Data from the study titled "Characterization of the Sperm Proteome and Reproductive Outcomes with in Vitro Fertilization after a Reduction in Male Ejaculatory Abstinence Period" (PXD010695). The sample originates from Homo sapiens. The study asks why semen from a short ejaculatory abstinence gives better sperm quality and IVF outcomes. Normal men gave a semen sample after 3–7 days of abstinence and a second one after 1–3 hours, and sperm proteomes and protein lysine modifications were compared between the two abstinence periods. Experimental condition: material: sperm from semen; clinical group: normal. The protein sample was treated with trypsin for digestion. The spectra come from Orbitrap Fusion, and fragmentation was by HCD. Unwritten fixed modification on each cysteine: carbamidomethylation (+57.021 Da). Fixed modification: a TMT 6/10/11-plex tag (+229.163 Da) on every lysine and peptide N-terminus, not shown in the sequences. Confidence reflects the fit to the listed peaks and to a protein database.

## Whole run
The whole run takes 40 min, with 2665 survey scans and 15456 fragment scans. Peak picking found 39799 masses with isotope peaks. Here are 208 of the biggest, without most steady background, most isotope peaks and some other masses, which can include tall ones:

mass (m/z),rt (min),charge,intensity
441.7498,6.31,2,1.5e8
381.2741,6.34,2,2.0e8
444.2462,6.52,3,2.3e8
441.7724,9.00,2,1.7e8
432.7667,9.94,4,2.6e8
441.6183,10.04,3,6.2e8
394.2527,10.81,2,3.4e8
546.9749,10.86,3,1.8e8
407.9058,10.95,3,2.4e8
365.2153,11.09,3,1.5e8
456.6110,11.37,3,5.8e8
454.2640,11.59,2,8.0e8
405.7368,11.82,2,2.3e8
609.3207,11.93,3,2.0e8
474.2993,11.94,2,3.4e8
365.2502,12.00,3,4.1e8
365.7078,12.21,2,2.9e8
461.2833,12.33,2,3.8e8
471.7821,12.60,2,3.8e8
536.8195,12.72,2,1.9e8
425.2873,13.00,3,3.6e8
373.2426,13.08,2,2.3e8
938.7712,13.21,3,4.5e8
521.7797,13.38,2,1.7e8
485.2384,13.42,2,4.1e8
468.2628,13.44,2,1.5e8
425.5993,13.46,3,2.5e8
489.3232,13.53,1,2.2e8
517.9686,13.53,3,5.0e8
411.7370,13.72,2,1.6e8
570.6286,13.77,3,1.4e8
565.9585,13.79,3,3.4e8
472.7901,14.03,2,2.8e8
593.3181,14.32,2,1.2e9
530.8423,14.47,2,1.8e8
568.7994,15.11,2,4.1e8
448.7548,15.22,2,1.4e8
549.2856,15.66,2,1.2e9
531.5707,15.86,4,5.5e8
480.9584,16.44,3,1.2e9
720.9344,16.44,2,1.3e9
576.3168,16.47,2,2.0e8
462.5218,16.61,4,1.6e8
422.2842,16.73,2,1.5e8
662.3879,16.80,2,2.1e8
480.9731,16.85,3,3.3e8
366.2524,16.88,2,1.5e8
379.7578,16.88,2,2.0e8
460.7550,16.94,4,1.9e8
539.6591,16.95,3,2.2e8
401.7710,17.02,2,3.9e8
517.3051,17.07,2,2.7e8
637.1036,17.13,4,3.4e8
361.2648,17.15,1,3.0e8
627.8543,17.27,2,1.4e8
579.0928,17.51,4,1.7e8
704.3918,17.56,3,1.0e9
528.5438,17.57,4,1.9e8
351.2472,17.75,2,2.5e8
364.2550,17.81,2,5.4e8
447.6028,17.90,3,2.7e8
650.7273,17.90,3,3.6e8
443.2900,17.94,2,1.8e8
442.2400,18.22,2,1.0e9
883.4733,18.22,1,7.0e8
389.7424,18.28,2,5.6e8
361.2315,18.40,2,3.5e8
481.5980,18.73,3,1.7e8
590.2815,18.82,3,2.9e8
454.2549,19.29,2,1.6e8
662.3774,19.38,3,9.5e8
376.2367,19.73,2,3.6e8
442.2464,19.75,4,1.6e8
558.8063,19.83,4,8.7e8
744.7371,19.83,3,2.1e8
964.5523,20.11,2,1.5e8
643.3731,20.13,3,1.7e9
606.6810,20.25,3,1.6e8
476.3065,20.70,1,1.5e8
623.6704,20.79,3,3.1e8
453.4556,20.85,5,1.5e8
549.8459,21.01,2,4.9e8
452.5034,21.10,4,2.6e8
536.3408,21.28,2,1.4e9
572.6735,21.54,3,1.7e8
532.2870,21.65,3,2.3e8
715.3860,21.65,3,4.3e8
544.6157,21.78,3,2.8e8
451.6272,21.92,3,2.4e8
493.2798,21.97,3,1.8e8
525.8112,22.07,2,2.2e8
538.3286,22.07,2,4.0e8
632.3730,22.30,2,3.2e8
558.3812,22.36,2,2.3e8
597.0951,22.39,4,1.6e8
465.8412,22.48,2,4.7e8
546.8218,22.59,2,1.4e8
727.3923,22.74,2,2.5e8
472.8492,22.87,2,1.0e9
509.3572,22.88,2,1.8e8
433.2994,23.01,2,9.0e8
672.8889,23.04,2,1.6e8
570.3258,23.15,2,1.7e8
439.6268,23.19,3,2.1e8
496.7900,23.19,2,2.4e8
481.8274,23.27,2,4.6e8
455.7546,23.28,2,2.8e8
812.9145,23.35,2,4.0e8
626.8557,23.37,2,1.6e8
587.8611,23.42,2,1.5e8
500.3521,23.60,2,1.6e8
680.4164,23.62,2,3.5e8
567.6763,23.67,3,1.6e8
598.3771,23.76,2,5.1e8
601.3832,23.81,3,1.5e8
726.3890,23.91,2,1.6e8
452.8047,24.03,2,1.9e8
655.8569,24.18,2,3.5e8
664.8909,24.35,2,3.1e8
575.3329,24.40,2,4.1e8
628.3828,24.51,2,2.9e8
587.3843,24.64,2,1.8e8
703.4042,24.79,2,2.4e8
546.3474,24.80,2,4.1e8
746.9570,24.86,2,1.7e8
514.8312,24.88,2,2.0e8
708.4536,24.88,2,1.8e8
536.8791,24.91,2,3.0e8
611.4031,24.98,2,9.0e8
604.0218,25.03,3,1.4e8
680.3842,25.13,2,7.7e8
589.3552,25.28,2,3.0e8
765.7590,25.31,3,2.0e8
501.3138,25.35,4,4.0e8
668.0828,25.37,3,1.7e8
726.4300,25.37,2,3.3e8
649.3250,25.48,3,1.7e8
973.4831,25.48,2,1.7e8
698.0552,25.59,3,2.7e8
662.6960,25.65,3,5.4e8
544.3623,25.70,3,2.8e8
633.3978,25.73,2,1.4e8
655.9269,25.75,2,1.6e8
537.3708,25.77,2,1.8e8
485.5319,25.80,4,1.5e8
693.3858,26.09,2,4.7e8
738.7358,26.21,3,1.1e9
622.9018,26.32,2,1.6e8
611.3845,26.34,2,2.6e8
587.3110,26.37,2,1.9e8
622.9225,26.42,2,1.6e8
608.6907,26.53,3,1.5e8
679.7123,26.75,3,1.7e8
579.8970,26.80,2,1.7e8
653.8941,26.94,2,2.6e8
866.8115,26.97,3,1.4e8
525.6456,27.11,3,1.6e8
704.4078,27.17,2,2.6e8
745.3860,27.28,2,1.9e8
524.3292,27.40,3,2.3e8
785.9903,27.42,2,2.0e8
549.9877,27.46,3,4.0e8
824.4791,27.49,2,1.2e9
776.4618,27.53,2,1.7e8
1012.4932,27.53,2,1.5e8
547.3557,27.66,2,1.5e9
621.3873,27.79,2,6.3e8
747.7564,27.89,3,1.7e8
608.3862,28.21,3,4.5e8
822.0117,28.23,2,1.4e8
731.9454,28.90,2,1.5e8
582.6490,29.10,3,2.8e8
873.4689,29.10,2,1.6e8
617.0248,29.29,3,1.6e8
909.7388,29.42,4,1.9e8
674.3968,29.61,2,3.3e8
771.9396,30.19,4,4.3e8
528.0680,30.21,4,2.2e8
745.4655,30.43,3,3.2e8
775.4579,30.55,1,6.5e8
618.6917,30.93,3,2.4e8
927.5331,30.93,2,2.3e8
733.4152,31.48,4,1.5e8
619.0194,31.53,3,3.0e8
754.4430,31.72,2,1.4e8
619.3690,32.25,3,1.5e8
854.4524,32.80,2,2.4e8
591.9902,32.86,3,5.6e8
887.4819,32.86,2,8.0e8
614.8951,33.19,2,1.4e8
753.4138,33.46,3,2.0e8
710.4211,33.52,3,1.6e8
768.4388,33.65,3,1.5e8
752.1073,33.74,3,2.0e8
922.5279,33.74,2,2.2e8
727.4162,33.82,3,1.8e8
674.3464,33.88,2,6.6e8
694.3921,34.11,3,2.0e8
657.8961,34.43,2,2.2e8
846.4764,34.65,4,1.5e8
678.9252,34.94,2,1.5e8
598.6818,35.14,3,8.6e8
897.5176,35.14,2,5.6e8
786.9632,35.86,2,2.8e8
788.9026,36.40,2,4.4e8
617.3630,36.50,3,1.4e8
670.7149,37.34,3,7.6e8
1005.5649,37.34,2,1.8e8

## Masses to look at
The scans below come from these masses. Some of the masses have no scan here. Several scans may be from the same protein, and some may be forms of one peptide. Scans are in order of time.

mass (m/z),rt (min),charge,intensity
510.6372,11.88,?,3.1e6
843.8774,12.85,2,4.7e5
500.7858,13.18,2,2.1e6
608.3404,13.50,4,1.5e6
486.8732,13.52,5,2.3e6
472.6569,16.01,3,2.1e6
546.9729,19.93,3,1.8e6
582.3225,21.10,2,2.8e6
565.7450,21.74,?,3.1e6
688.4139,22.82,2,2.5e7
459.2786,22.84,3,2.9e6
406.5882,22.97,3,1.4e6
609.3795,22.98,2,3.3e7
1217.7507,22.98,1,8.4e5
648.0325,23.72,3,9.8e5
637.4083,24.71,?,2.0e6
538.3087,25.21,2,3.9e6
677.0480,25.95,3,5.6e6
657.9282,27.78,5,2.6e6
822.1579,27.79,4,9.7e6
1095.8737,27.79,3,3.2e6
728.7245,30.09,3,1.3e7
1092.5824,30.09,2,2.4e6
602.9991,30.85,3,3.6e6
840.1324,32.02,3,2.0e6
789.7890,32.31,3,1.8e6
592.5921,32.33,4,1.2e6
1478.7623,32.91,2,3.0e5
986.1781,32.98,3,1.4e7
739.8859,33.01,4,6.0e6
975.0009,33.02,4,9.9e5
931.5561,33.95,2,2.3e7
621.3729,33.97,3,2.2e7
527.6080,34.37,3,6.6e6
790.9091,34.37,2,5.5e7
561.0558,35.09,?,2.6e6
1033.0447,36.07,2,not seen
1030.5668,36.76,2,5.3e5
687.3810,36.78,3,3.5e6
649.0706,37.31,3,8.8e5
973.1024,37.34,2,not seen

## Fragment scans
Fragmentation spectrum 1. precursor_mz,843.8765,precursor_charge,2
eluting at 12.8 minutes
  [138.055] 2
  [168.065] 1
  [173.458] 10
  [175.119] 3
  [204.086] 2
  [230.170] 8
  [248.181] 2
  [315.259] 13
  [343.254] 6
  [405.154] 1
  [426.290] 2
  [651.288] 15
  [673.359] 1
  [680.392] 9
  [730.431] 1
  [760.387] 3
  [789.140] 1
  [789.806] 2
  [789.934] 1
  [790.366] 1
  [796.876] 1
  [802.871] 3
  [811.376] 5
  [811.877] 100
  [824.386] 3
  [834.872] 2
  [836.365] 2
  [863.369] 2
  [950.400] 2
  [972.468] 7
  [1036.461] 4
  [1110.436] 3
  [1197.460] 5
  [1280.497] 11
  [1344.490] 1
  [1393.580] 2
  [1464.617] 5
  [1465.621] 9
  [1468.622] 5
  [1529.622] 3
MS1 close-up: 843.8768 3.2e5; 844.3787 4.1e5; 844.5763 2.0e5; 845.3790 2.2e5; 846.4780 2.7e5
Peak identities: y1 at 175.119, tag ion at 230.170, a1 at 315.259, b1 at 343.254, y3-NH3 at 405.154, b2-CH4SO at 426.290, y5 at 651.288, b4-CH4SO at 673.359, b5-CH4SO at 760.387, p-CH4SO(2+) at 811.877, b5 at 824.386, p-H2O(2+) at 834.872, y7 at 863.369, y8 at 950.400, b7-CH4SO at 972.468, b7 at 1036.461, y9 at 1110.436, y10 at 1197.460, y11-CH4SO at 1280.497, y11 at 1344.490
Leading candidate: IM(+15.99)SCSPDTQCSR
Estimated confidence: near certain, 99%

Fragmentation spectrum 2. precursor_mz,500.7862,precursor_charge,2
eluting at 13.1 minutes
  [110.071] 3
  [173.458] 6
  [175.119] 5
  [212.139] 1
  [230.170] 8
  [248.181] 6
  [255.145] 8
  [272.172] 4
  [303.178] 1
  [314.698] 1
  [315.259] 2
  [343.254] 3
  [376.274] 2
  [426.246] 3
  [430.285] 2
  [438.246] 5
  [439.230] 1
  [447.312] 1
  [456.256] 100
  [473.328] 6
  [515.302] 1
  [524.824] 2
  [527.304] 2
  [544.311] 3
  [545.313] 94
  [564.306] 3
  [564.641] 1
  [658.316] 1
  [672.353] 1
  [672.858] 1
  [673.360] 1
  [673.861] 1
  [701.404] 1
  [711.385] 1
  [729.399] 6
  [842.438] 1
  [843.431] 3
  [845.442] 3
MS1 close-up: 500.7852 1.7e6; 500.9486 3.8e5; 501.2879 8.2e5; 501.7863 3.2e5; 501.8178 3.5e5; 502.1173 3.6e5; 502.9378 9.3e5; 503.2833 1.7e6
Peak identities: y1 at 175.119, tag ion at 230.170, y2-NH3 at 255.145, y2 at 272.172, a1 at 315.259, b1 at 343.254, b2 at 430.285, y4-H2O at 438.246, y4-NH3 at 439.230, y4 at 456.256, b3-H2O at 527.304, b3 at 545.313, y6 at 658.316, a5 at 701.404, b5-H2O at 711.385, b5 at 729.399
Leading candidate: ISDPSPR
Estimated confidence: near certain, 99%

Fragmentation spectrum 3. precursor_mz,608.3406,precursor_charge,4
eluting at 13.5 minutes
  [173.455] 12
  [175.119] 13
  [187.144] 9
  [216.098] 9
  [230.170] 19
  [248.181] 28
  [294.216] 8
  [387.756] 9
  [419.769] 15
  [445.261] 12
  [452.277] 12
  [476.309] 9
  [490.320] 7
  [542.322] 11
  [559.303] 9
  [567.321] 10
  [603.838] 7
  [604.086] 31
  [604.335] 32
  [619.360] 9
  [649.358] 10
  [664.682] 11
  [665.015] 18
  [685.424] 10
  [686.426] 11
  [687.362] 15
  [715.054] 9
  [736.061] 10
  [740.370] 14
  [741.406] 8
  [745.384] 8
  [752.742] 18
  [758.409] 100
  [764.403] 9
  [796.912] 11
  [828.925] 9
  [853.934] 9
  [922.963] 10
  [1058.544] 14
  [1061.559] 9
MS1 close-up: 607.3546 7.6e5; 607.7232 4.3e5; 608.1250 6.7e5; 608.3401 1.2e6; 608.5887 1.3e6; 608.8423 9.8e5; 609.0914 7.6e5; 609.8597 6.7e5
Peak identities: y1 at 175.119, tag ion at 230.170, b1(2+) at 294.216, y4(2+) at 387.756, b3(2+) at 419.769, y5(2+) at 452.277, b4(2+) at 476.309, y7(2+) at 567.321, p-H2O(4+) at 603.838, p-NH3(4+) at 604.086, p-NH3(4+) M+1 at 604.335, b7(2+) at 649.358, b12(3+) at 715.054, y10(2+) at 740.370, b13(3+) at 752.742, b9(2+) at 764.403, y11(2+) at 796.912, b10(2+) at 828.925, y12(2+) at 853.934
Leading candidate: KHNLCGETEEEKIR
Estimated confidence: near certain, 99%

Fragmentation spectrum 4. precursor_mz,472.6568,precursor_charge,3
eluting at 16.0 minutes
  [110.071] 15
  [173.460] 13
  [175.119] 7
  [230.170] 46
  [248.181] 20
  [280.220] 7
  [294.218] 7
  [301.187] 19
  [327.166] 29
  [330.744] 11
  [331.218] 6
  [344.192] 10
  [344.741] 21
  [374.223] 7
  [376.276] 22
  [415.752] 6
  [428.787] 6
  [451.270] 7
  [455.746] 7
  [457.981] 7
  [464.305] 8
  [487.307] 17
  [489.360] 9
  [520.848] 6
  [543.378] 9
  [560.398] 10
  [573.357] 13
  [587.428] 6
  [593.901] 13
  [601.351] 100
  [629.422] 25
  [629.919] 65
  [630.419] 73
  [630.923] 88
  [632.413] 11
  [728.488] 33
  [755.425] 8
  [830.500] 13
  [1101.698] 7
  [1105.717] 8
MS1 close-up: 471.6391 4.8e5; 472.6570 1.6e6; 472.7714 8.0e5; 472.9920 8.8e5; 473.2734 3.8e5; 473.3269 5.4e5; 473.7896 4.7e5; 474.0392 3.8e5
Peak identities: tag ion at 230.170, b1 at 331.218, b2(2+) at 344.741, y1 at 376.276, b4(2+) at 428.787, b5(2+) at 464.305, y2 at 489.360, b6(2+) at 520.848, y6(2+) at 543.378, y3 at 560.398, y5 at 728.488
Leading candidate: TKPAALK
Estimated confidence: near certain, 99%

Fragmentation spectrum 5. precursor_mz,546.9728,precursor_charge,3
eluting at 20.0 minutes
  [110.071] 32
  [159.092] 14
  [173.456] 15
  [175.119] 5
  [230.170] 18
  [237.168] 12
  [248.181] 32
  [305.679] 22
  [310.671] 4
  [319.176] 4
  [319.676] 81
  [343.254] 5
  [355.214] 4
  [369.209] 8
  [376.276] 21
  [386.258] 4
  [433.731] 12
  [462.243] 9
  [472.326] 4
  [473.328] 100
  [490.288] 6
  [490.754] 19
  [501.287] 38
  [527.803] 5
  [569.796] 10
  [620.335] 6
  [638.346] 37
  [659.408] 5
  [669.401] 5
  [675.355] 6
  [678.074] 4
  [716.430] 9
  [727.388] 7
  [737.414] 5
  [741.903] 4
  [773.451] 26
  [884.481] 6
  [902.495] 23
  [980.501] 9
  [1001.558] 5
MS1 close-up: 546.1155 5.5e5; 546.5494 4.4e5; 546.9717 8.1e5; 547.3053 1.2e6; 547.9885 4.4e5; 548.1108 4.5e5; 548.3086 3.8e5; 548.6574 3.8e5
Peak identities: imm H at 110.071, imm W at 159.092, tag ion at 230.170, y2(2+) at 237.168, b4-H2O(2+) at 310.671, b4(2+) at 319.676, b5(2+) at 369.209, y1 at 376.276, b2 at 386.258, b6(2+) at 433.731, b7(2+) at 462.243, y2 at 473.328, b8(2+) at 490.754, b3 at 501.287, b4-H2O at 620.335, b4 at 638.346, y3 at 659.408, y4 at 716.430, b5 at 737.414, y5 at 773.451, y6-H2O at 884.481, y6 at 902.495, b8 at 980.501, y7 at 1001.558
Leading candidate: GVN(+0.98)HVEGGWPK
Estimated confidence: near certain, 98%

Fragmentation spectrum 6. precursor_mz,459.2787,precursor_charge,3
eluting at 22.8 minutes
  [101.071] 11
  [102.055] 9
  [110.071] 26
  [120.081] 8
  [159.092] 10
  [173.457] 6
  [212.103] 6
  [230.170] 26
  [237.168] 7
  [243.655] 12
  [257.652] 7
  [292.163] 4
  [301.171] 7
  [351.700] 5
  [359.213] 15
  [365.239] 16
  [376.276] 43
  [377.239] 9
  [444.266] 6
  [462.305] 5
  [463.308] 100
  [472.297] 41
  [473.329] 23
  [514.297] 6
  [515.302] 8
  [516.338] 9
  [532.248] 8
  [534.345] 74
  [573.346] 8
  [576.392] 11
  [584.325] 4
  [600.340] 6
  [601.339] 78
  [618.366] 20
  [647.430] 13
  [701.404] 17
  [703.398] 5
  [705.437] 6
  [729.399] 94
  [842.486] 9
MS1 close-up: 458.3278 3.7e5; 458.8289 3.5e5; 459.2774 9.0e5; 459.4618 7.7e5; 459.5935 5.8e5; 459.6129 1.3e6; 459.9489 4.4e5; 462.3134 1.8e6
Peak identities: imm Q at 101.071, imm E at 102.055, tag ion at 230.170, b1 at 359.213, y1 at 376.276, y2 at 463.308, b2 at 472.297, y3-H2O at 516.338, y3 at 534.345, a3 at 573.346, b3 at 601.339, y4 at 647.430, a4 at 701.404, b4 at 729.399, b5 at 842.486
Leading candidate: ELEQLASK
Estimated confidence: near certain, 99%

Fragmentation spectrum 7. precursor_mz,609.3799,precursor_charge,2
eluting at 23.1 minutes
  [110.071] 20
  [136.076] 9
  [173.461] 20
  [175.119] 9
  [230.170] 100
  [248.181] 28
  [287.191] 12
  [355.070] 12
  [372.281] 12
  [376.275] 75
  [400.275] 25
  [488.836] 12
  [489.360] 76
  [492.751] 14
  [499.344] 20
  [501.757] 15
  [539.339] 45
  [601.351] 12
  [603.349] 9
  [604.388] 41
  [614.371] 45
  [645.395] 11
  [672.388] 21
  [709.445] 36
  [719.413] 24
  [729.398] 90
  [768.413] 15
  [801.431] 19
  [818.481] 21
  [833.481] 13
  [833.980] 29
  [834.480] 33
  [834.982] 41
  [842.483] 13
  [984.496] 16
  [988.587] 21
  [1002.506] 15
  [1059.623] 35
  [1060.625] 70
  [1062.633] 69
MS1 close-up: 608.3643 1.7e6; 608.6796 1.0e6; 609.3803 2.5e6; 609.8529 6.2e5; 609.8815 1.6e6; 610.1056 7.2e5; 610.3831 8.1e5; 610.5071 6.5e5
Peak identities: tag ion at 230.170, b1 at 287.191, a2 at 372.281, y1 at 376.275, b2 at 400.275, y2 at 489.360, b3 at 499.344, y3 at 604.388, b4 at 614.371, y4 at 719.413, b5 at 729.398, y5 at 818.481, b6 at 842.483
Leading candidate: GLVDDIK
Estimated confidence: near certain, 99%

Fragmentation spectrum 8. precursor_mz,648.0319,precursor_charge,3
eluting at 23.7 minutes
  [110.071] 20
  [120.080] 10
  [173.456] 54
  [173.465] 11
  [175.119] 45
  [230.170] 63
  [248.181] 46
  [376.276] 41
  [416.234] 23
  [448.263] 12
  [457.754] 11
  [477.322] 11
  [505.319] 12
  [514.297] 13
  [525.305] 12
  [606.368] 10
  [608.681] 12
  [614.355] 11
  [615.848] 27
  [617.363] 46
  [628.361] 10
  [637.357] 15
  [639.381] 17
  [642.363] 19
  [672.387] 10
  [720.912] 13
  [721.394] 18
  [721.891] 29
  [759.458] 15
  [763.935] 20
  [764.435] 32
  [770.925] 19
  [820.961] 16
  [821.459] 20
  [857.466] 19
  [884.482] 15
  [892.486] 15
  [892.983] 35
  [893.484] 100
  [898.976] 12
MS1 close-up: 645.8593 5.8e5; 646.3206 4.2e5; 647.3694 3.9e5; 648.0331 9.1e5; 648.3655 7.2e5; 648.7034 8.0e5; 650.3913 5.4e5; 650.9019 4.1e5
Peak identities: imm F at 120.080, y1 at 175.119, tag ion at 230.170, b2 at 416.234, b5(2+) at 525.305, p-NH3(3+) at 642.363, b9(2+) at 721.394, b9(2+) M+1 at 721.891, y11(2+) at 763.935, y11(2+) M+1 at 764.435, b10(2+) at 770.925, b12(2+) at 884.482, y8 at 893.484
Leading candidate: ADFKEFGTSVVQR
Estimated confidence: near certain, 98%

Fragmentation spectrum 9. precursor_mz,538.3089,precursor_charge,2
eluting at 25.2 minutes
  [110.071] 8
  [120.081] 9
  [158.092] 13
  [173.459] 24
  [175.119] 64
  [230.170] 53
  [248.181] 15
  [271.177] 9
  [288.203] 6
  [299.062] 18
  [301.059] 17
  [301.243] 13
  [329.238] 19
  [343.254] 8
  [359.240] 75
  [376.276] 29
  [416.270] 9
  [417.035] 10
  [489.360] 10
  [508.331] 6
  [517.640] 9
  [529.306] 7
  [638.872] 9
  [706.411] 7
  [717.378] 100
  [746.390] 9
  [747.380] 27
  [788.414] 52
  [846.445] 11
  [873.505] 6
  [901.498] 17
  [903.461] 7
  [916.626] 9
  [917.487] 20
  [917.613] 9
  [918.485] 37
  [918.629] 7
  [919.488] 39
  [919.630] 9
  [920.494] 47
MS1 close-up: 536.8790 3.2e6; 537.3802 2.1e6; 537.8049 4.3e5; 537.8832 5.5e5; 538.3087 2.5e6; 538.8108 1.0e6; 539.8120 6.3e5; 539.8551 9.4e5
Peak identities: y1-NH3 at 158.092, y1 at 175.119, tag ion at 230.170, y2-NH3 at 271.177, y2 at 288.203, a1 at 301.243, b1 at 329.238, y3 at 359.240, b2 at 416.270, p-H2O(2+) at 529.306, b4 at 717.378, y6 at 747.380, b5 at 788.414, a6 at 873.505, b6 at 901.498
Leading candidate: VSWDALR
Estimated confidence: near certain, 99%

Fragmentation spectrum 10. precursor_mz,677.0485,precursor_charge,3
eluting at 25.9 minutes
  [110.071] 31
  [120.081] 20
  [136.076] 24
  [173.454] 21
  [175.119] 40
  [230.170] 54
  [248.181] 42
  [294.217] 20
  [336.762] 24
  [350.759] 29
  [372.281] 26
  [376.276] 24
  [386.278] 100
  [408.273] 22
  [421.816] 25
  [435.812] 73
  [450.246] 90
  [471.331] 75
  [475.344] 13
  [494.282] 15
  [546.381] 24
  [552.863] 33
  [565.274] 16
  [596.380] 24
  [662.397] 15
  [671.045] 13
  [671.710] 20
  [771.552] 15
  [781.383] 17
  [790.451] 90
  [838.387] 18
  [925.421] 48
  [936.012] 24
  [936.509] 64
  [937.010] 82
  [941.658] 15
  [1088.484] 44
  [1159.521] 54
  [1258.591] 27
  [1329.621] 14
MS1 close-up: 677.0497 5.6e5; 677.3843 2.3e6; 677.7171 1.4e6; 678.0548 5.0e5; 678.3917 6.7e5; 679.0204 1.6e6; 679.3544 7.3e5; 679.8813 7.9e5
Peak identities: imm F at 120.081, imm Y at 136.076, y1 at 175.119, tag ion at 230.170, b1(2+) at 294.217, b2(2+) at 350.759, b3(2+) at 386.278, b4(2+) at 435.812, y3 at 450.246, b5(2+) at 471.331, b6(2+) at 552.863, y4 at 565.274, b7(2+) at 596.380, p-H2O(3+) at 671.045, b3 at 771.552, b10(2+) at 790.451, y6 at 838.387, y7 at 925.421, b5 at 941.658, y8 at 1088.484, y9 at 1159.521, y10 at 1258.591, y11 at 1329.621
Leading candidate: KLAVAYSCLDFQR
Estimated confidence: near certain, 99%

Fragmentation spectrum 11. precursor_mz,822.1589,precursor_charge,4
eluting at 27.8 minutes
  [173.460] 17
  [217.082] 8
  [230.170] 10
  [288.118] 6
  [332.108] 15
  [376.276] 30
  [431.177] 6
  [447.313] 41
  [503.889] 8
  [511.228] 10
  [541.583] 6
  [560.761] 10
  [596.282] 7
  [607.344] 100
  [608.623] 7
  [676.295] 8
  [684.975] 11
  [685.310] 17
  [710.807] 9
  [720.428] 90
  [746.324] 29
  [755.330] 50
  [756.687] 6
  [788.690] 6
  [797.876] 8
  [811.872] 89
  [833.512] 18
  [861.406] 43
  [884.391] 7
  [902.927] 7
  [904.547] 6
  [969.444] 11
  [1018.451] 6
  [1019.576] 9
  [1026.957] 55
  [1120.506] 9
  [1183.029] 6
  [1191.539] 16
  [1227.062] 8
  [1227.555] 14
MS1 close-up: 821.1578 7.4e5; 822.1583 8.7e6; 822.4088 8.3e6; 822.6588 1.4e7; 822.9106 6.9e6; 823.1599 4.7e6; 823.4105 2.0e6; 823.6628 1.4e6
Peak identities: internal TD at 217.082, tag ion at 230.170, internal TDA at 288.118, internal TDD at 332.108, y1 at 376.276, internal VTDD at 431.177, y2 at 447.313, b11(3+) at 503.889, b6(2+) at 511.228, b12(3+) at 541.583, b7(2+) at 560.761, b8(2+) at 596.282, y3 at 607.344, b9(2+) at 676.295, b16(3+) at 684.975, b16(3+) M+1 at 685.310, b10-H2O(2+) at 710.807, y4 at 720.428, b11-H2O(2+) at 746.324, b11(2+) at 755.330, b12(2+) at 811.872, y5 at 833.512, b13(2+) at 861.406, b5 at 884.391, b14-H2O(2+) at 902.927, y6 at 904.547, b15(2+) at 969.444, b16-NH3(2+) at 1018.451, y7 at 1019.576, b16(2+) at 1026.957, b7 at 1120.506, b19-NH3(2+) at 1183.029, b20(2+) at 1227.062, b20(2+) M+1 at 1227.555
Leading candidate: ENNHCHVACSALVTDDLTDAIICAK
Estimated confidence: near certain, 99%

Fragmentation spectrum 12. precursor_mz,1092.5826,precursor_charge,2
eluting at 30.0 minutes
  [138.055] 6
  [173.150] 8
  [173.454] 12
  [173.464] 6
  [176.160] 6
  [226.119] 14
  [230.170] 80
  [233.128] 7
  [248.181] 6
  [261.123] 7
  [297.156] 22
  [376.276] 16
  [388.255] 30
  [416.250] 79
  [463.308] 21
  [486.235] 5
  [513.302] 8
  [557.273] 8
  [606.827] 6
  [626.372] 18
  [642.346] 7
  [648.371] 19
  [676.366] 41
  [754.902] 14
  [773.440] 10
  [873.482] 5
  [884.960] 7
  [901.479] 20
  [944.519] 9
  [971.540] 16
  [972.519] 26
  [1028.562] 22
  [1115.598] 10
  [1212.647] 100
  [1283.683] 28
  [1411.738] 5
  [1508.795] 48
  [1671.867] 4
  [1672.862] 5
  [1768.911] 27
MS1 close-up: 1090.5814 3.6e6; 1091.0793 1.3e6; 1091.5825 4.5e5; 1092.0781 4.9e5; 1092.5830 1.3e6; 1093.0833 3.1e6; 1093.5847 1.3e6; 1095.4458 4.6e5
Peak identities: internal PQ at 226.119, tag ion at 230.170, internal PY-CO at 233.128, internal PY at 261.123, internal PQA at 297.156, y1 at 376.276, a1 at 388.255, b1 at 416.250, y2 at 463.308, internal PYPQ at 486.235, b2 at 513.302, internal PYPQA at 557.273, y9(2+) at 606.827, y3 at 626.372, y10(2+) at 642.346, a3 at 648.371, b3 at 676.366, y12(2+) at 754.902, y4 at 773.440, a5 at 873.482, y14(2+) at 884.960, b5 at 901.479, a6 at 944.519, y6 at 971.540, b6 at 972.519, y7 at 1028.562, y8 at 1115.598, y9 at 1212.647, y10 at 1283.683, y12 at 1508.795, y13 at 1671.867, y13 M+1 at 1672.862, y14 at 1768.911
Leading candidate: WPYPQAPSGPTFYSK
Estimated confidence: near certain, 99%

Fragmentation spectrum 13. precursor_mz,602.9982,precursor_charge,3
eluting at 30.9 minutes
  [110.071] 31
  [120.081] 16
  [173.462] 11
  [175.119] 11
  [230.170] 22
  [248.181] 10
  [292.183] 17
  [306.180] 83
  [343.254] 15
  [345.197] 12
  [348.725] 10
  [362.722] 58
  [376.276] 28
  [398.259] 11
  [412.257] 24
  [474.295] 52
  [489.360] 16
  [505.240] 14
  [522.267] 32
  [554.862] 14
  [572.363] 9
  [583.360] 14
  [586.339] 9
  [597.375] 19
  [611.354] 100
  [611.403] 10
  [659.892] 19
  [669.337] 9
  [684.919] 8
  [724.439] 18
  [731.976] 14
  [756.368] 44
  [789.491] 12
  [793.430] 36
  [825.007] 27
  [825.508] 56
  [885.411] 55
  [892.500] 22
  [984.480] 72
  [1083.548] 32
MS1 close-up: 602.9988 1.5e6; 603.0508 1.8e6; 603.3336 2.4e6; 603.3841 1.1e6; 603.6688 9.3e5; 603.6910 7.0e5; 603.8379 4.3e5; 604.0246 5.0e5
Peak identities: imm H at 110.071, imm F at 120.081, y1 at 175.119, tag ion at 230.170, b3(2+) at 306.180, b1 at 343.254, b4(2+) at 362.722, b5(2+) at 412.257, b2 at 474.295, y4-NH3 at 505.240, y4 at 522.267, a3 at 583.360, b3 at 611.354, y5 at 669.337, b4 at 724.439, y6 at 756.368, y7 at 885.411, y8 at 984.480, y9 at 1083.548
Leading candidate: LMHLVVESFPSYR
Estimated confidence: near certain, 99%

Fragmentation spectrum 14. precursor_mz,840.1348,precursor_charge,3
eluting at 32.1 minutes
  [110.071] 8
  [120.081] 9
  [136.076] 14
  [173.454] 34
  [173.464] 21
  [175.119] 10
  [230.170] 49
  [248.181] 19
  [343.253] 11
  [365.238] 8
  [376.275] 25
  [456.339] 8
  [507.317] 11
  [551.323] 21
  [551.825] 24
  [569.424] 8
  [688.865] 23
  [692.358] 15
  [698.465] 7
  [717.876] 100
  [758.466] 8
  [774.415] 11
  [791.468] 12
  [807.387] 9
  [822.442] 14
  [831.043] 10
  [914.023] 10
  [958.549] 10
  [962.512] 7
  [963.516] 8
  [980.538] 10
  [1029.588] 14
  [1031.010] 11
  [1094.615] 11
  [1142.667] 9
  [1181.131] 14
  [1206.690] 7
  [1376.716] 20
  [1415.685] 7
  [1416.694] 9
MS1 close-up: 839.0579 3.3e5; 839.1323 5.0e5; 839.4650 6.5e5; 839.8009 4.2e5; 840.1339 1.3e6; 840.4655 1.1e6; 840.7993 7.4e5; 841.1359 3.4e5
Peak identities: y1 at 175.119, tag ion at 230.170, b1 at 343.253, b2 at 456.339, b3 at 569.424, y10(2+) at 688.865, y6 at 692.358, b4 at 698.465, y7 at 807.387, b12(2+) at 914.023, b6 at 958.549, b7 at 1029.588, b8 at 1142.667, y10 at 1376.716
Leading candidate: LLLEMEAIPKDDSTLSER
Estimated confidence: near certain, 99%

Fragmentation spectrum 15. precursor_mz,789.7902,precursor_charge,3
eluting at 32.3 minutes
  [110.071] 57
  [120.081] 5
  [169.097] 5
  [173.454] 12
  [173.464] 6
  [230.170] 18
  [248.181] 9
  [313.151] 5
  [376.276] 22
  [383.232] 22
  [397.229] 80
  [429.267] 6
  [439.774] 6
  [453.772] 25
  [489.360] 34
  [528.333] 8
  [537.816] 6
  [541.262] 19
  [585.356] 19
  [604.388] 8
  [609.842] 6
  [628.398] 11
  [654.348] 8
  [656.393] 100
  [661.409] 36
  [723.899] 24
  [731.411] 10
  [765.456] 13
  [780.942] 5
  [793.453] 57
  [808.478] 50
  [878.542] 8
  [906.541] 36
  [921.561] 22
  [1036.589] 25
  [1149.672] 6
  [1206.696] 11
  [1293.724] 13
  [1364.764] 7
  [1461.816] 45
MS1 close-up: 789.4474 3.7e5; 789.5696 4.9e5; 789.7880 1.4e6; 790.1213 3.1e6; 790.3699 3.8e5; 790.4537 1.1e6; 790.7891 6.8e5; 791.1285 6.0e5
Peak identities: imm H at 110.071, imm F at 120.081, internal PA at 169.097, tag ion at 230.170, internal PASG at 313.151, y1 at 376.276, b7(2+) at 397.229, b3 at 429.267, b8(2+) at 453.772, y2 at 489.360, b4 at 528.333, b10(2+) at 537.816, internal PASGLD at 541.262, b5 at 585.356, y3 at 604.388, b12(2+) at 609.842, a6 at 628.398, b6 at 656.393, y4 at 661.409, b14(2+) at 723.899, y12(2+) at 731.411, a7 at 765.456, b7 at 793.453, y5 at 808.478, a8 at 878.542, b8 at 906.541, y6 at 921.561, y7 at 1036.589, y8 at 1149.672, y9 at 1206.696, y10 at 1293.724, y11 at 1364.764, y12 at 1461.816
Leading candidate: AGAVGAHLPASGLDIFGDLK
Estimated confidence: near certain, 99%

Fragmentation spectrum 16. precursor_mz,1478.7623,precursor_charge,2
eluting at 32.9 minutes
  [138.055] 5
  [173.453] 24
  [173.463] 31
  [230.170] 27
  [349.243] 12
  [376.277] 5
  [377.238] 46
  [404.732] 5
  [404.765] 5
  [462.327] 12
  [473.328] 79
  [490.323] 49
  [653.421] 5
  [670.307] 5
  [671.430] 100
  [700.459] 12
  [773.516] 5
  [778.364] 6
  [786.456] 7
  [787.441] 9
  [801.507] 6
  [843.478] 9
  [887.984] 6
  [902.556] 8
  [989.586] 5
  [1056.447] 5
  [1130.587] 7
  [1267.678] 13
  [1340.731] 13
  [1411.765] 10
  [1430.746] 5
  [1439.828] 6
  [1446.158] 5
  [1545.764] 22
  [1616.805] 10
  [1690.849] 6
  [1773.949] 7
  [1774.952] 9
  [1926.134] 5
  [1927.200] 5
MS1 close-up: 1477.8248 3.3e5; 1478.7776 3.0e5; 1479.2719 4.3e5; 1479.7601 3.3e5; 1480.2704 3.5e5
Peak identities: tag ion at 230.170, a1 at 349.243, y1 at 376.277, b1 at 377.238, a2 at 462.327, y2 at 473.328, b2 at 490.323, y4-H2O at 653.421, y4 at 671.430, b4 at 700.459, a5 at 773.516, y5 at 786.456, b5 at 801.507, y6 at 843.478, b6 at 902.556, b7 at 989.586, y9 at 1130.587, b9 at 1267.678, y11 at 1340.731, y12 at 1411.765, b10 at 1430.746, b11 at 1545.764, b12 at 1616.805
Leading candidate: FLPITTSYDYDAPISEAGDPTPK
Estimated confidence: near certain, 99%

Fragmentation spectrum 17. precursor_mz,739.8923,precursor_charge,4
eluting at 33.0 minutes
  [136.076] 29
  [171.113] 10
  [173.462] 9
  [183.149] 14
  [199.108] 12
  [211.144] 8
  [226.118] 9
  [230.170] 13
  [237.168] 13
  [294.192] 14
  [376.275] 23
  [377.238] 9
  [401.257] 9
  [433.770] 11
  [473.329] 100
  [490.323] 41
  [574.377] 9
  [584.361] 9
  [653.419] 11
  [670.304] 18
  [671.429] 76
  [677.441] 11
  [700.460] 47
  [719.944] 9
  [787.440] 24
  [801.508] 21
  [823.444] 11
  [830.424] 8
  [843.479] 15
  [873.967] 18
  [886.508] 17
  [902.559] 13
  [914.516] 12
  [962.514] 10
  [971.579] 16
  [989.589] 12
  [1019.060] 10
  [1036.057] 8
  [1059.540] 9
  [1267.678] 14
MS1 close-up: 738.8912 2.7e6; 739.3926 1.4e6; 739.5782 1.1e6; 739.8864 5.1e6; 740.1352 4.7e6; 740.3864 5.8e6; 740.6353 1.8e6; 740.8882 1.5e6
Same neutral mass as scan 16, in a different charge state and at about the same time. The peaks in common include that scan's b5, b6, b7, b9, y1, y2, y4 and y6.
Peak identities: imm Y at 136.076, internal PT-CO at 171.113, internal LP-CO at 183.149, internal PT at 199.108, internal LP at 211.144, tag ion at 230.170, y2(2+) at 237.168, y1 at 376.275, b1 at 377.238, y2 at 473.329, b2 at 490.323, y3 at 574.377, y4-H2O at 653.419, y4 at 671.429, b4 at 700.460, b5 at 801.508, y6 at 843.479, b6 at 902.559, y7 at 914.516, b7-H2O at 971.579, b7 at 989.589, b9 at 1267.678
Leading candidate: FLPITTSYDYDAPISEAGDPTPK
Estimated confidence: very likely, 90%

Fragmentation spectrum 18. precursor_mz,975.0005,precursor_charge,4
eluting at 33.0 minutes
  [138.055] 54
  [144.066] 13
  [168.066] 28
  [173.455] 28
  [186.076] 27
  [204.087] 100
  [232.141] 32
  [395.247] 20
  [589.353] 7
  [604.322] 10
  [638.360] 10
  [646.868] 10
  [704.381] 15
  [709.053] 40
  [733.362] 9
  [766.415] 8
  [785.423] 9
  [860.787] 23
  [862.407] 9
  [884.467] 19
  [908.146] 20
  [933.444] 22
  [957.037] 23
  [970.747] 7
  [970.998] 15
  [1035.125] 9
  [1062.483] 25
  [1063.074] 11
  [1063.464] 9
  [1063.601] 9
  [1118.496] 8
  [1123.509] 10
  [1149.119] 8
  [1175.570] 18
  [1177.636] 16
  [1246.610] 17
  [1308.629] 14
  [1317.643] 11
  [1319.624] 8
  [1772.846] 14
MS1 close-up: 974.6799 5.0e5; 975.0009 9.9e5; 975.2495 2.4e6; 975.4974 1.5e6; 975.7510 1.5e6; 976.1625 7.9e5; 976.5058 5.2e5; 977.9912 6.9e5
Peak identities: -
Leading candidate: none found

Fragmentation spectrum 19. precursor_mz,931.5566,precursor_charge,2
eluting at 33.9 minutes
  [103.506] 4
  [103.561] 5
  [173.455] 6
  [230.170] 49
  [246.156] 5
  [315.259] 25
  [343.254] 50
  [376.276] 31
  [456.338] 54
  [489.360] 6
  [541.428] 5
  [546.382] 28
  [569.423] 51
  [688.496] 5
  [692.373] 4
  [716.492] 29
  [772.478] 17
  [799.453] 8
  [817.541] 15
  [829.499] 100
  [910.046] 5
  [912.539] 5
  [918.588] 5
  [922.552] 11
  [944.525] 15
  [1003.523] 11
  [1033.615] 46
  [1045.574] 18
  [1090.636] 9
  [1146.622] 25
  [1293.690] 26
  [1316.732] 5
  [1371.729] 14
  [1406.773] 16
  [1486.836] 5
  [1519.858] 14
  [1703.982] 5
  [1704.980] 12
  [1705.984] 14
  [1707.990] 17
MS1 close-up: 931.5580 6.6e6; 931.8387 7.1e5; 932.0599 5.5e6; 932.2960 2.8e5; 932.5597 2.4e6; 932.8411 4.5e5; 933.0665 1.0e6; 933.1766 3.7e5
Peak identities: tag ion at 230.170, a1 at 315.259, b1 at 343.254, y1 at 376.276, b2 at 456.338, y2 at 489.360, a3 at 541.428, y3 at 546.382, b3 at 569.423, a4 at 688.496, b4 at 716.492, y5 at 772.478, b5 at 817.541, y6 at 829.499, b6 at 918.588, p-H2O(2+) at 922.552, y7 at 944.525, b7 at 1033.615, y8 at 1045.574, b8 at 1090.636, y9 at 1146.622, y10 at 1293.690, b10 at 1316.732, y11 at 1406.773, b12 at 1486.836, y12 at 1519.858
Leading candidate: ILLFTTDGPEGLK
Estimated confidence: near certain, 99%

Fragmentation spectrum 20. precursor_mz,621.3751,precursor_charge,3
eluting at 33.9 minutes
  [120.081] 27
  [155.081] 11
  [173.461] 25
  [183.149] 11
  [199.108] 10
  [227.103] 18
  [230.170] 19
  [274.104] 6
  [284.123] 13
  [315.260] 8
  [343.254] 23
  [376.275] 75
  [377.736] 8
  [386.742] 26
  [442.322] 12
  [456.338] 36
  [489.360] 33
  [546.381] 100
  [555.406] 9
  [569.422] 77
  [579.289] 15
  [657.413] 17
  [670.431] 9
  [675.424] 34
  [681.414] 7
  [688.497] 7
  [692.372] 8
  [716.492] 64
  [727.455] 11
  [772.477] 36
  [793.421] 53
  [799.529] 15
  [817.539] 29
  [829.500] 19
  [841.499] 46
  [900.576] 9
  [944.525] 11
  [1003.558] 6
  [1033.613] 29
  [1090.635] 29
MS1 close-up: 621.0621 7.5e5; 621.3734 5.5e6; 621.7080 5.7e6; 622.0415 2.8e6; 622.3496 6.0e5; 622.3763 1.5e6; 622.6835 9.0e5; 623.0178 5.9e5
The same neutral mass as scan 19, in a different charge state and at about the same time. Shared peaks include that scan's b7, b8, y1, y2, y3, y5, y6 and y7.
Peak identities: imm F at 120.081, internal GP at 155.081, internal PE-CO at 199.108, internal PE at 227.103, tag ion at 230.170, internal TDG at 274.104, internal GPE at 284.123, a1 at 315.260, b1 at 343.254, y1 at 376.275, y5-H2O(2+) at 377.736, y5(2+) at 386.742, b2 at 456.338, y2 at 489.360, y3 at 546.381, b3 at 569.422, y4-H2O at 657.413, y4 at 675.424, a4 at 688.497, b4 at 716.492, y5 at 772.477, b5-H2O at 799.529, b5 at 817.539, y6 at 829.500, b6-H2O at 900.576, y7 at 944.525, b7 at 1033.613, b8 at 1090.635
Leading candidate: ILLFTTDGPEGLK
Estimated confidence: near certain, 99%

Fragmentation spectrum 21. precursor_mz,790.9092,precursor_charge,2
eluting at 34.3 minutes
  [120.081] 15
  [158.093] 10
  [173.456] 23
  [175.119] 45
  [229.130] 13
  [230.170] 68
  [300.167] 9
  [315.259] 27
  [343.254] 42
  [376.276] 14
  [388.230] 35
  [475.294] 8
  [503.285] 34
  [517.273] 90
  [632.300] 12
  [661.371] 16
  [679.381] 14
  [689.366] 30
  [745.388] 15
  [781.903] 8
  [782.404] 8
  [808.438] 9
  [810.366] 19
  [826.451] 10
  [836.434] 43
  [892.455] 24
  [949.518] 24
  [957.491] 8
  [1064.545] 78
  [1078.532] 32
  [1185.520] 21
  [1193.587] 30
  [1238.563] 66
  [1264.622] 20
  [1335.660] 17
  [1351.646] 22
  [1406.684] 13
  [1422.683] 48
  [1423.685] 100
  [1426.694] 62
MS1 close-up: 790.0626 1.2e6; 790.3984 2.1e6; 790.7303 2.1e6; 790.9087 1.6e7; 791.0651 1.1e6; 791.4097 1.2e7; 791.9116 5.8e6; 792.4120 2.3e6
Peak identities: imm F at 120.081, y1-NH3 at 158.093, y1 at 175.119, y2-NH3 at 229.130, tag ion at 230.170, y3-NH3 at 300.167, a1 at 315.259, b1 at 343.254, y4 at 388.230, a2 at 475.294, b2 at 503.285, y5 at 517.273, y6 at 632.300, a3 at 661.371, b3 at 689.366, y7 at 745.388, p-H2O(2+) at 781.903, p-H2O(2+) M+1 at 782.404, a4 at 808.438, b4 at 836.434, y8 at 892.455, b5 at 949.518, b6 at 1064.545, y9 at 1078.532, b7 at 1193.587, y10 at 1238.563, b8 at 1264.622, b9 at 1335.660
Leading candidate: LCWFLDEAAAR
Estimated confidence: near certain, 99%
Apparently also in the isolation window: TCGFDFGGNIIMFSTDK, 3+, precursor 790.06. Ions: y1 at 376.276, y4 at 679.381, b5 at 810.366, y5 at 826.451, y6 at 957.491, b9 at 1185.520

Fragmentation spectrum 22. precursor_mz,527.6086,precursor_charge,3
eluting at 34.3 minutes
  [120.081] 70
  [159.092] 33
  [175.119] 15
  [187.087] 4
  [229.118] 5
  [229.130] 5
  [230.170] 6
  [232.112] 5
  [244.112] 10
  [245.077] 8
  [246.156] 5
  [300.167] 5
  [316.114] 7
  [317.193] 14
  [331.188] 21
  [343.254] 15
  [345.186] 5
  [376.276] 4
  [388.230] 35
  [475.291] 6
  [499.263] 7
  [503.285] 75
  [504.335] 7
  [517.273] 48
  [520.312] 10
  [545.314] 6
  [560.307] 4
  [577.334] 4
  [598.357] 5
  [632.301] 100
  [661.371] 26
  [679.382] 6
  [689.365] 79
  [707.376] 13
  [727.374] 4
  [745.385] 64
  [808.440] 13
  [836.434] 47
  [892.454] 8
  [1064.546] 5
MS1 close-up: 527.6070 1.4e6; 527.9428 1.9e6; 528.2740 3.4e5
Same neutral mass as scan 21, at another charge and at about the same time. The peaks in common include that scan's b4, b6, y1, y4, y5, y6, y7 and y8.
Peak identities: imm F at 120.081, imm W at 159.092, y1 at 175.119, internal LD at 229.118, y2-NH3 at 229.130, tag ion at 230.170, internal DE at 245.077, y2 at 246.156, y3-NH3 at 300.167, internal DEA at 316.114, y3 at 317.193, b1 at 343.254, y4 at 388.230, a2 at 475.291, y5-H2O at 499.263, b2 at 503.285, y5 at 517.273, y6 at 632.301, a3 at 661.371, b3 at 689.365, y7-H2O at 727.374, y7 at 745.385, a4 at 808.440, b4 at 836.434, y8 at 892.454, b6 at 1064.546
Leading candidate: LCWFLDEAAAR
Estimated confidence: near certain, 99%

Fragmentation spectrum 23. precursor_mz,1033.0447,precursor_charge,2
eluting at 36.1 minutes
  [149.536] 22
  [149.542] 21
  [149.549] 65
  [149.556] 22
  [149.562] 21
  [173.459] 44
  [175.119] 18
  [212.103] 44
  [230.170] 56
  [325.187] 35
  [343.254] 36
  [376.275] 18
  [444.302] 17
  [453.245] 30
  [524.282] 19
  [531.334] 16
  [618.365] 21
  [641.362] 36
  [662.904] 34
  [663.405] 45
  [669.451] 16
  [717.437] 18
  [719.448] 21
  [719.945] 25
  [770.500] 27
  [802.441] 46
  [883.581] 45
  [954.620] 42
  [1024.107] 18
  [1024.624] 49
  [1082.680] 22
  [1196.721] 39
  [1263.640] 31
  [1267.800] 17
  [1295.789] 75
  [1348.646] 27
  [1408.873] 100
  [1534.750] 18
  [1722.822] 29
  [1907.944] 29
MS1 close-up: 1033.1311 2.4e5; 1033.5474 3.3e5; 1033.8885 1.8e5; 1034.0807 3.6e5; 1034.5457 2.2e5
Peak identities: y1 at 175.119, tag ion at 230.170, b1 at 343.254, b2 at 444.302, b3 at 531.334, b4 at 618.365, b5 at 717.437, y8 at 802.441, b10 at 1263.640, y13 at 1348.646, b13 at 1534.750, y17 at 1722.822
Leading candidate: LTSSVSCALDEAAAALTR
Estimated confidence: very likely, 90%

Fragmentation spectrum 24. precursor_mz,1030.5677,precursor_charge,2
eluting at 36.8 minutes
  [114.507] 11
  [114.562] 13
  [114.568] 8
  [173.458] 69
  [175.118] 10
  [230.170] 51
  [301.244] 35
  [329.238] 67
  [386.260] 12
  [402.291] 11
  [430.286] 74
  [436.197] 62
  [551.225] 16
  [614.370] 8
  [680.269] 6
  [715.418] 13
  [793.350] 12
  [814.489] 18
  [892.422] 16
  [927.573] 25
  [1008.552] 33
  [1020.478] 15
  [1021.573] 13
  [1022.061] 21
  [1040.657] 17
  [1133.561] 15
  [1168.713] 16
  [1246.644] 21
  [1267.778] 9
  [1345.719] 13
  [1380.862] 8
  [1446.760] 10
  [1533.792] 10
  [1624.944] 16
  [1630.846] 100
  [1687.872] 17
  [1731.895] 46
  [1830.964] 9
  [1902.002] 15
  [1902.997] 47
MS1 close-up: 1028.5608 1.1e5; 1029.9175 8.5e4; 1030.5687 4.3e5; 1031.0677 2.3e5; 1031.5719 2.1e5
Peak identities: y1 at 175.118, tag ion at 230.170, a1 at 301.244, b1 at 329.238, a2 at 402.291, b2 at 430.286, y3 at 436.197, y4 at 551.225, b4 at 614.370, y5 at 680.269, b5 at 715.418, y6 at 793.350, b6 at 814.489, y7 at 892.422, b7 at 927.573, y8 at 1020.478, p-NH3(2+) at 1022.061, b8 at 1040.657, y9 at 1133.561, b9 at 1168.713, y10 at 1246.644, b10 at 1267.778, y11 at 1345.719, b11 at 1380.862, y12 at 1446.760, y13 at 1533.792, b13 at 1624.944, y14 at 1630.846, y15 at 1731.895
Leading candidate: VTPSTVLLQVLEDTCR
Estimated confidence: near certain, 99%

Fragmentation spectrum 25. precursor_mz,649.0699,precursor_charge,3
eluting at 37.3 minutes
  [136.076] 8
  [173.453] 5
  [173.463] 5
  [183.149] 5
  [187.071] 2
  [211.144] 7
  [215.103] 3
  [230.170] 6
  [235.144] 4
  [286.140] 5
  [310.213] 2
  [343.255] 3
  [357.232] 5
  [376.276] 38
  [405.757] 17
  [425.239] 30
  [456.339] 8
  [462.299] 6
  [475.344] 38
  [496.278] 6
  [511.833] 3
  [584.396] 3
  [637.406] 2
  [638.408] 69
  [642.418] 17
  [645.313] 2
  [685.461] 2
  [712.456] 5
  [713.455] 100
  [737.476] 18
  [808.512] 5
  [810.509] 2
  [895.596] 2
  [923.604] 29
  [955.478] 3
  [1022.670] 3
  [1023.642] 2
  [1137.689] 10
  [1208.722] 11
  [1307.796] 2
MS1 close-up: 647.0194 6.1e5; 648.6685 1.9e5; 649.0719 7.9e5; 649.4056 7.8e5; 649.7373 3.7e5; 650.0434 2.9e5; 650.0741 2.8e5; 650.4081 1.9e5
Peak identities: imm Y at 136.076, internal PL-CO at 183.149, internal DA at 187.071, internal PL at 211.144, internal VD at 215.103, tag ion at 230.170, internal VDA at 286.140, internal PLV at 310.213, b1 at 343.255, y1 at 376.276, internal PLVD at 425.239, b2 at 456.339, y2 at 475.344, internal PLVDA at 496.278, y3 at 638.408, b3 at 642.418, a4 at 685.461, b4 at 713.455, y4 at 737.476, y5 at 808.512, b5 at 810.509, b7 at 1022.670, b8 at 1137.689, b9 at 1208.722, b10 at 1307.796
Leading candidate: LLWAPLVDAVYVK
Estimated confidence: near certain, 99%

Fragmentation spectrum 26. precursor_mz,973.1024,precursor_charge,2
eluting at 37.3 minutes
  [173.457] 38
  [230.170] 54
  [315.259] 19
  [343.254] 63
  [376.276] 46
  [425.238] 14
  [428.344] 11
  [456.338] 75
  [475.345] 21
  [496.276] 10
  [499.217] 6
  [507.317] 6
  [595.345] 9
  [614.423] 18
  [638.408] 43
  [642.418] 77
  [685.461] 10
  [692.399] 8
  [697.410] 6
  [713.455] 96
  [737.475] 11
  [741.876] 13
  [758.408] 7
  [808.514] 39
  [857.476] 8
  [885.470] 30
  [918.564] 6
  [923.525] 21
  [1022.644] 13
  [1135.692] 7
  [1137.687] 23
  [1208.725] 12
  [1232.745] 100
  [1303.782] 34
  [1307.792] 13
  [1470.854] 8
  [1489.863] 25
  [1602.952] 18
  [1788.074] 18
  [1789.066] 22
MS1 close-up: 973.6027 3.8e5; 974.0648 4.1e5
The same neutral mass as scan 25, in a different charge state and at about the same time. Shared peaks include scan 25's b8, b9, b10, y1, y2, y3, y4 and y5.
Peak identities: tag ion at 230.170, a1 at 315.259, b1 at 343.254, y1 at 376.276, internal PLVD at 425.238, a2 at 428.344, b2 at 456.338, y2 at 475.345, internal PLVDA at 496.276, internal PLVDAV at 595.345, a3 at 614.423, y3 at 638.408, b3 at 642.418, a4 at 685.461, b4 at 713.455, y4 at 737.475, y5 at 808.514, y8 at 1135.692, b8 at 1137.687, b9 at 1208.725, y9 at 1232.745, y10 at 1303.782, b10 at 1307.792, b11 at 1470.854, y11 at 1489.863, y12 at 1602.952
Leading candidate: LLWAPLVDAVYVK
Estimated confidence: near certain, 99%

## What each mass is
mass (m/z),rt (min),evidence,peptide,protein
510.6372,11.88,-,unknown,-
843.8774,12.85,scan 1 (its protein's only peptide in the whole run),IM(+15.99)SCSPDTQCSR,UBE2O (rests on one peptide)
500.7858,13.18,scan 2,ISDPSPR,SPMAP2L
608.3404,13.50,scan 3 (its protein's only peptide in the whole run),KHNLCGETEEEKIR,GSTM4 (or a close relative) (rests on one peptide)
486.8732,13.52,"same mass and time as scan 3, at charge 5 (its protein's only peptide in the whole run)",KHNLCGETEEEKIR,GSTM4 (or a close relative) (rests on one peptide)
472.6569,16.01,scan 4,TKPAALK,SPMAP2L
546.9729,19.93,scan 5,GVN(+0.98)HVEGGWPK,DNAI2
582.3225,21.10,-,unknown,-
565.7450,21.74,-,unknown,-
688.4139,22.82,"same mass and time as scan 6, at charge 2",ELEQLASK,ACTRT2
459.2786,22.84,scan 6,ELEQLASK,ACTRT2
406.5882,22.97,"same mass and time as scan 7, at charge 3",GLVDDIK,ACTRT2
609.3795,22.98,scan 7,GLVDDIK,ACTRT2
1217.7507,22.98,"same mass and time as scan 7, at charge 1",GLVDDIK,ACTRT2
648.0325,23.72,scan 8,ADFKEFGTSVVQR,ACTRT2
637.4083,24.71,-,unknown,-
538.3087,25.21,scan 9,VSWDALR,CCDC146 (or a close relative)
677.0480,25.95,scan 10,KLAVAYSCLDFQR,DNAI2
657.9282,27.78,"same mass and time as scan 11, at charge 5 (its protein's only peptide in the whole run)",ENNHCHVACSALVTDDLTDAIICAK,LYZL2 (rests on one peptide)
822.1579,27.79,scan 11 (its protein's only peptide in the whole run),ENNHCHVACSALVTDDLTDAIICAK,LYZL2 (rests on one peptide)
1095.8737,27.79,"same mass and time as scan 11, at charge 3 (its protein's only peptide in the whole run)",ENNHCHVACSALVTDDLTDAIICAK,LYZL2 (rests on one peptide)
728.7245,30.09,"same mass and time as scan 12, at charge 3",WPYPQAPSGPTFYSK,GLB1L
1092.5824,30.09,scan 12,WPYPQAPSGPTFYSK,GLB1L
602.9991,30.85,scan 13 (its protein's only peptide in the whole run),LMHLVVESFPSYR,QNG1 (rests on one peptide)
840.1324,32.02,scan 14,LLLEMEAIPKDDSTLSER,CCDC146
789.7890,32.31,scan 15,AGAVGAHLPASGLDIFGDLK,SEC11C
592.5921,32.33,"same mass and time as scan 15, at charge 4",AGAVGAHLPASGLDIFGDLK,SEC11C
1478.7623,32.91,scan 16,FLPITTSYDYDAPISEAGDPTPK,GLB1L
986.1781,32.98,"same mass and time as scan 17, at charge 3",FLPITTSYDYDAPISEAGDPTPK,GLB1L
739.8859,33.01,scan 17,FLPITTSYDYDAPISEAGDPTPK,GLB1L
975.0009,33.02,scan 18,unknown,-
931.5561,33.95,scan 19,ILLFTTDGPEGLK,GLB1L
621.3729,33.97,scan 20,ILLFTTDGPEGLK,GLB1L
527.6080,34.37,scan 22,LCWFLDEAAAR,PGLS
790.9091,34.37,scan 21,LCWFLDEAAAR,PGLS
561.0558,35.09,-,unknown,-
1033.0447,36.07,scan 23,LTSSVSCALDEAAAALTR,ANKHD1 (or a close relative)
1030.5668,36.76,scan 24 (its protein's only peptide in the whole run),VTPSTVLLQVLEDTCR,ASPSCR1 (rests on one peptide)
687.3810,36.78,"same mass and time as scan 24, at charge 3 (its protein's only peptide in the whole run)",VTPSTVLLQVLEDTCR,ASPSCR1 (rests on one peptide)
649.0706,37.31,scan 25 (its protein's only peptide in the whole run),LLWAPLVDAVYVK,SLC33A1 (rests on one peptide)
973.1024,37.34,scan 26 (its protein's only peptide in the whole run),LLWAPLVDAVYVK,SLC33A1 (rests on one peptide)

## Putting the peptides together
- Scans 2 and 4: 2 peptides of Sperm microtubule associated protein 2-like (SPMAP2L, P0DJG4). These scans cover residues 300-306 and 443-449 of its 465 residues.
- Scans 5 and 10: 2 peptides of Dynein axonemal intermediate chain 2 (DNAI2, Q9GZS0). These scans cover residues 73-83 and 177-189 of its 605 residues.
- Scans 6, 7 and 8: 3 peptides of Actin-related protein T2 (ACTRT2, Q8TDY3). These scans cover residues 211-217, 318-325 and 362-374 of its 377 residues.
- Scans 9 and 14: 2 peptides of Coiled-coil domain-containing protein 146 (CCDC146, Q8IYE0). These scans cover residues 373-379 and 388-405 of its 955 residues. 1 of the peptides could also come from a close relative.
- Scans 12, 16, 17, 19 and 20: 3 peptides of Beta-galactosidase-1-like protein (GLB1L, Q6UWU2). These scans cover residues 213-225, 322-344 and 529-543 of its 654 residues.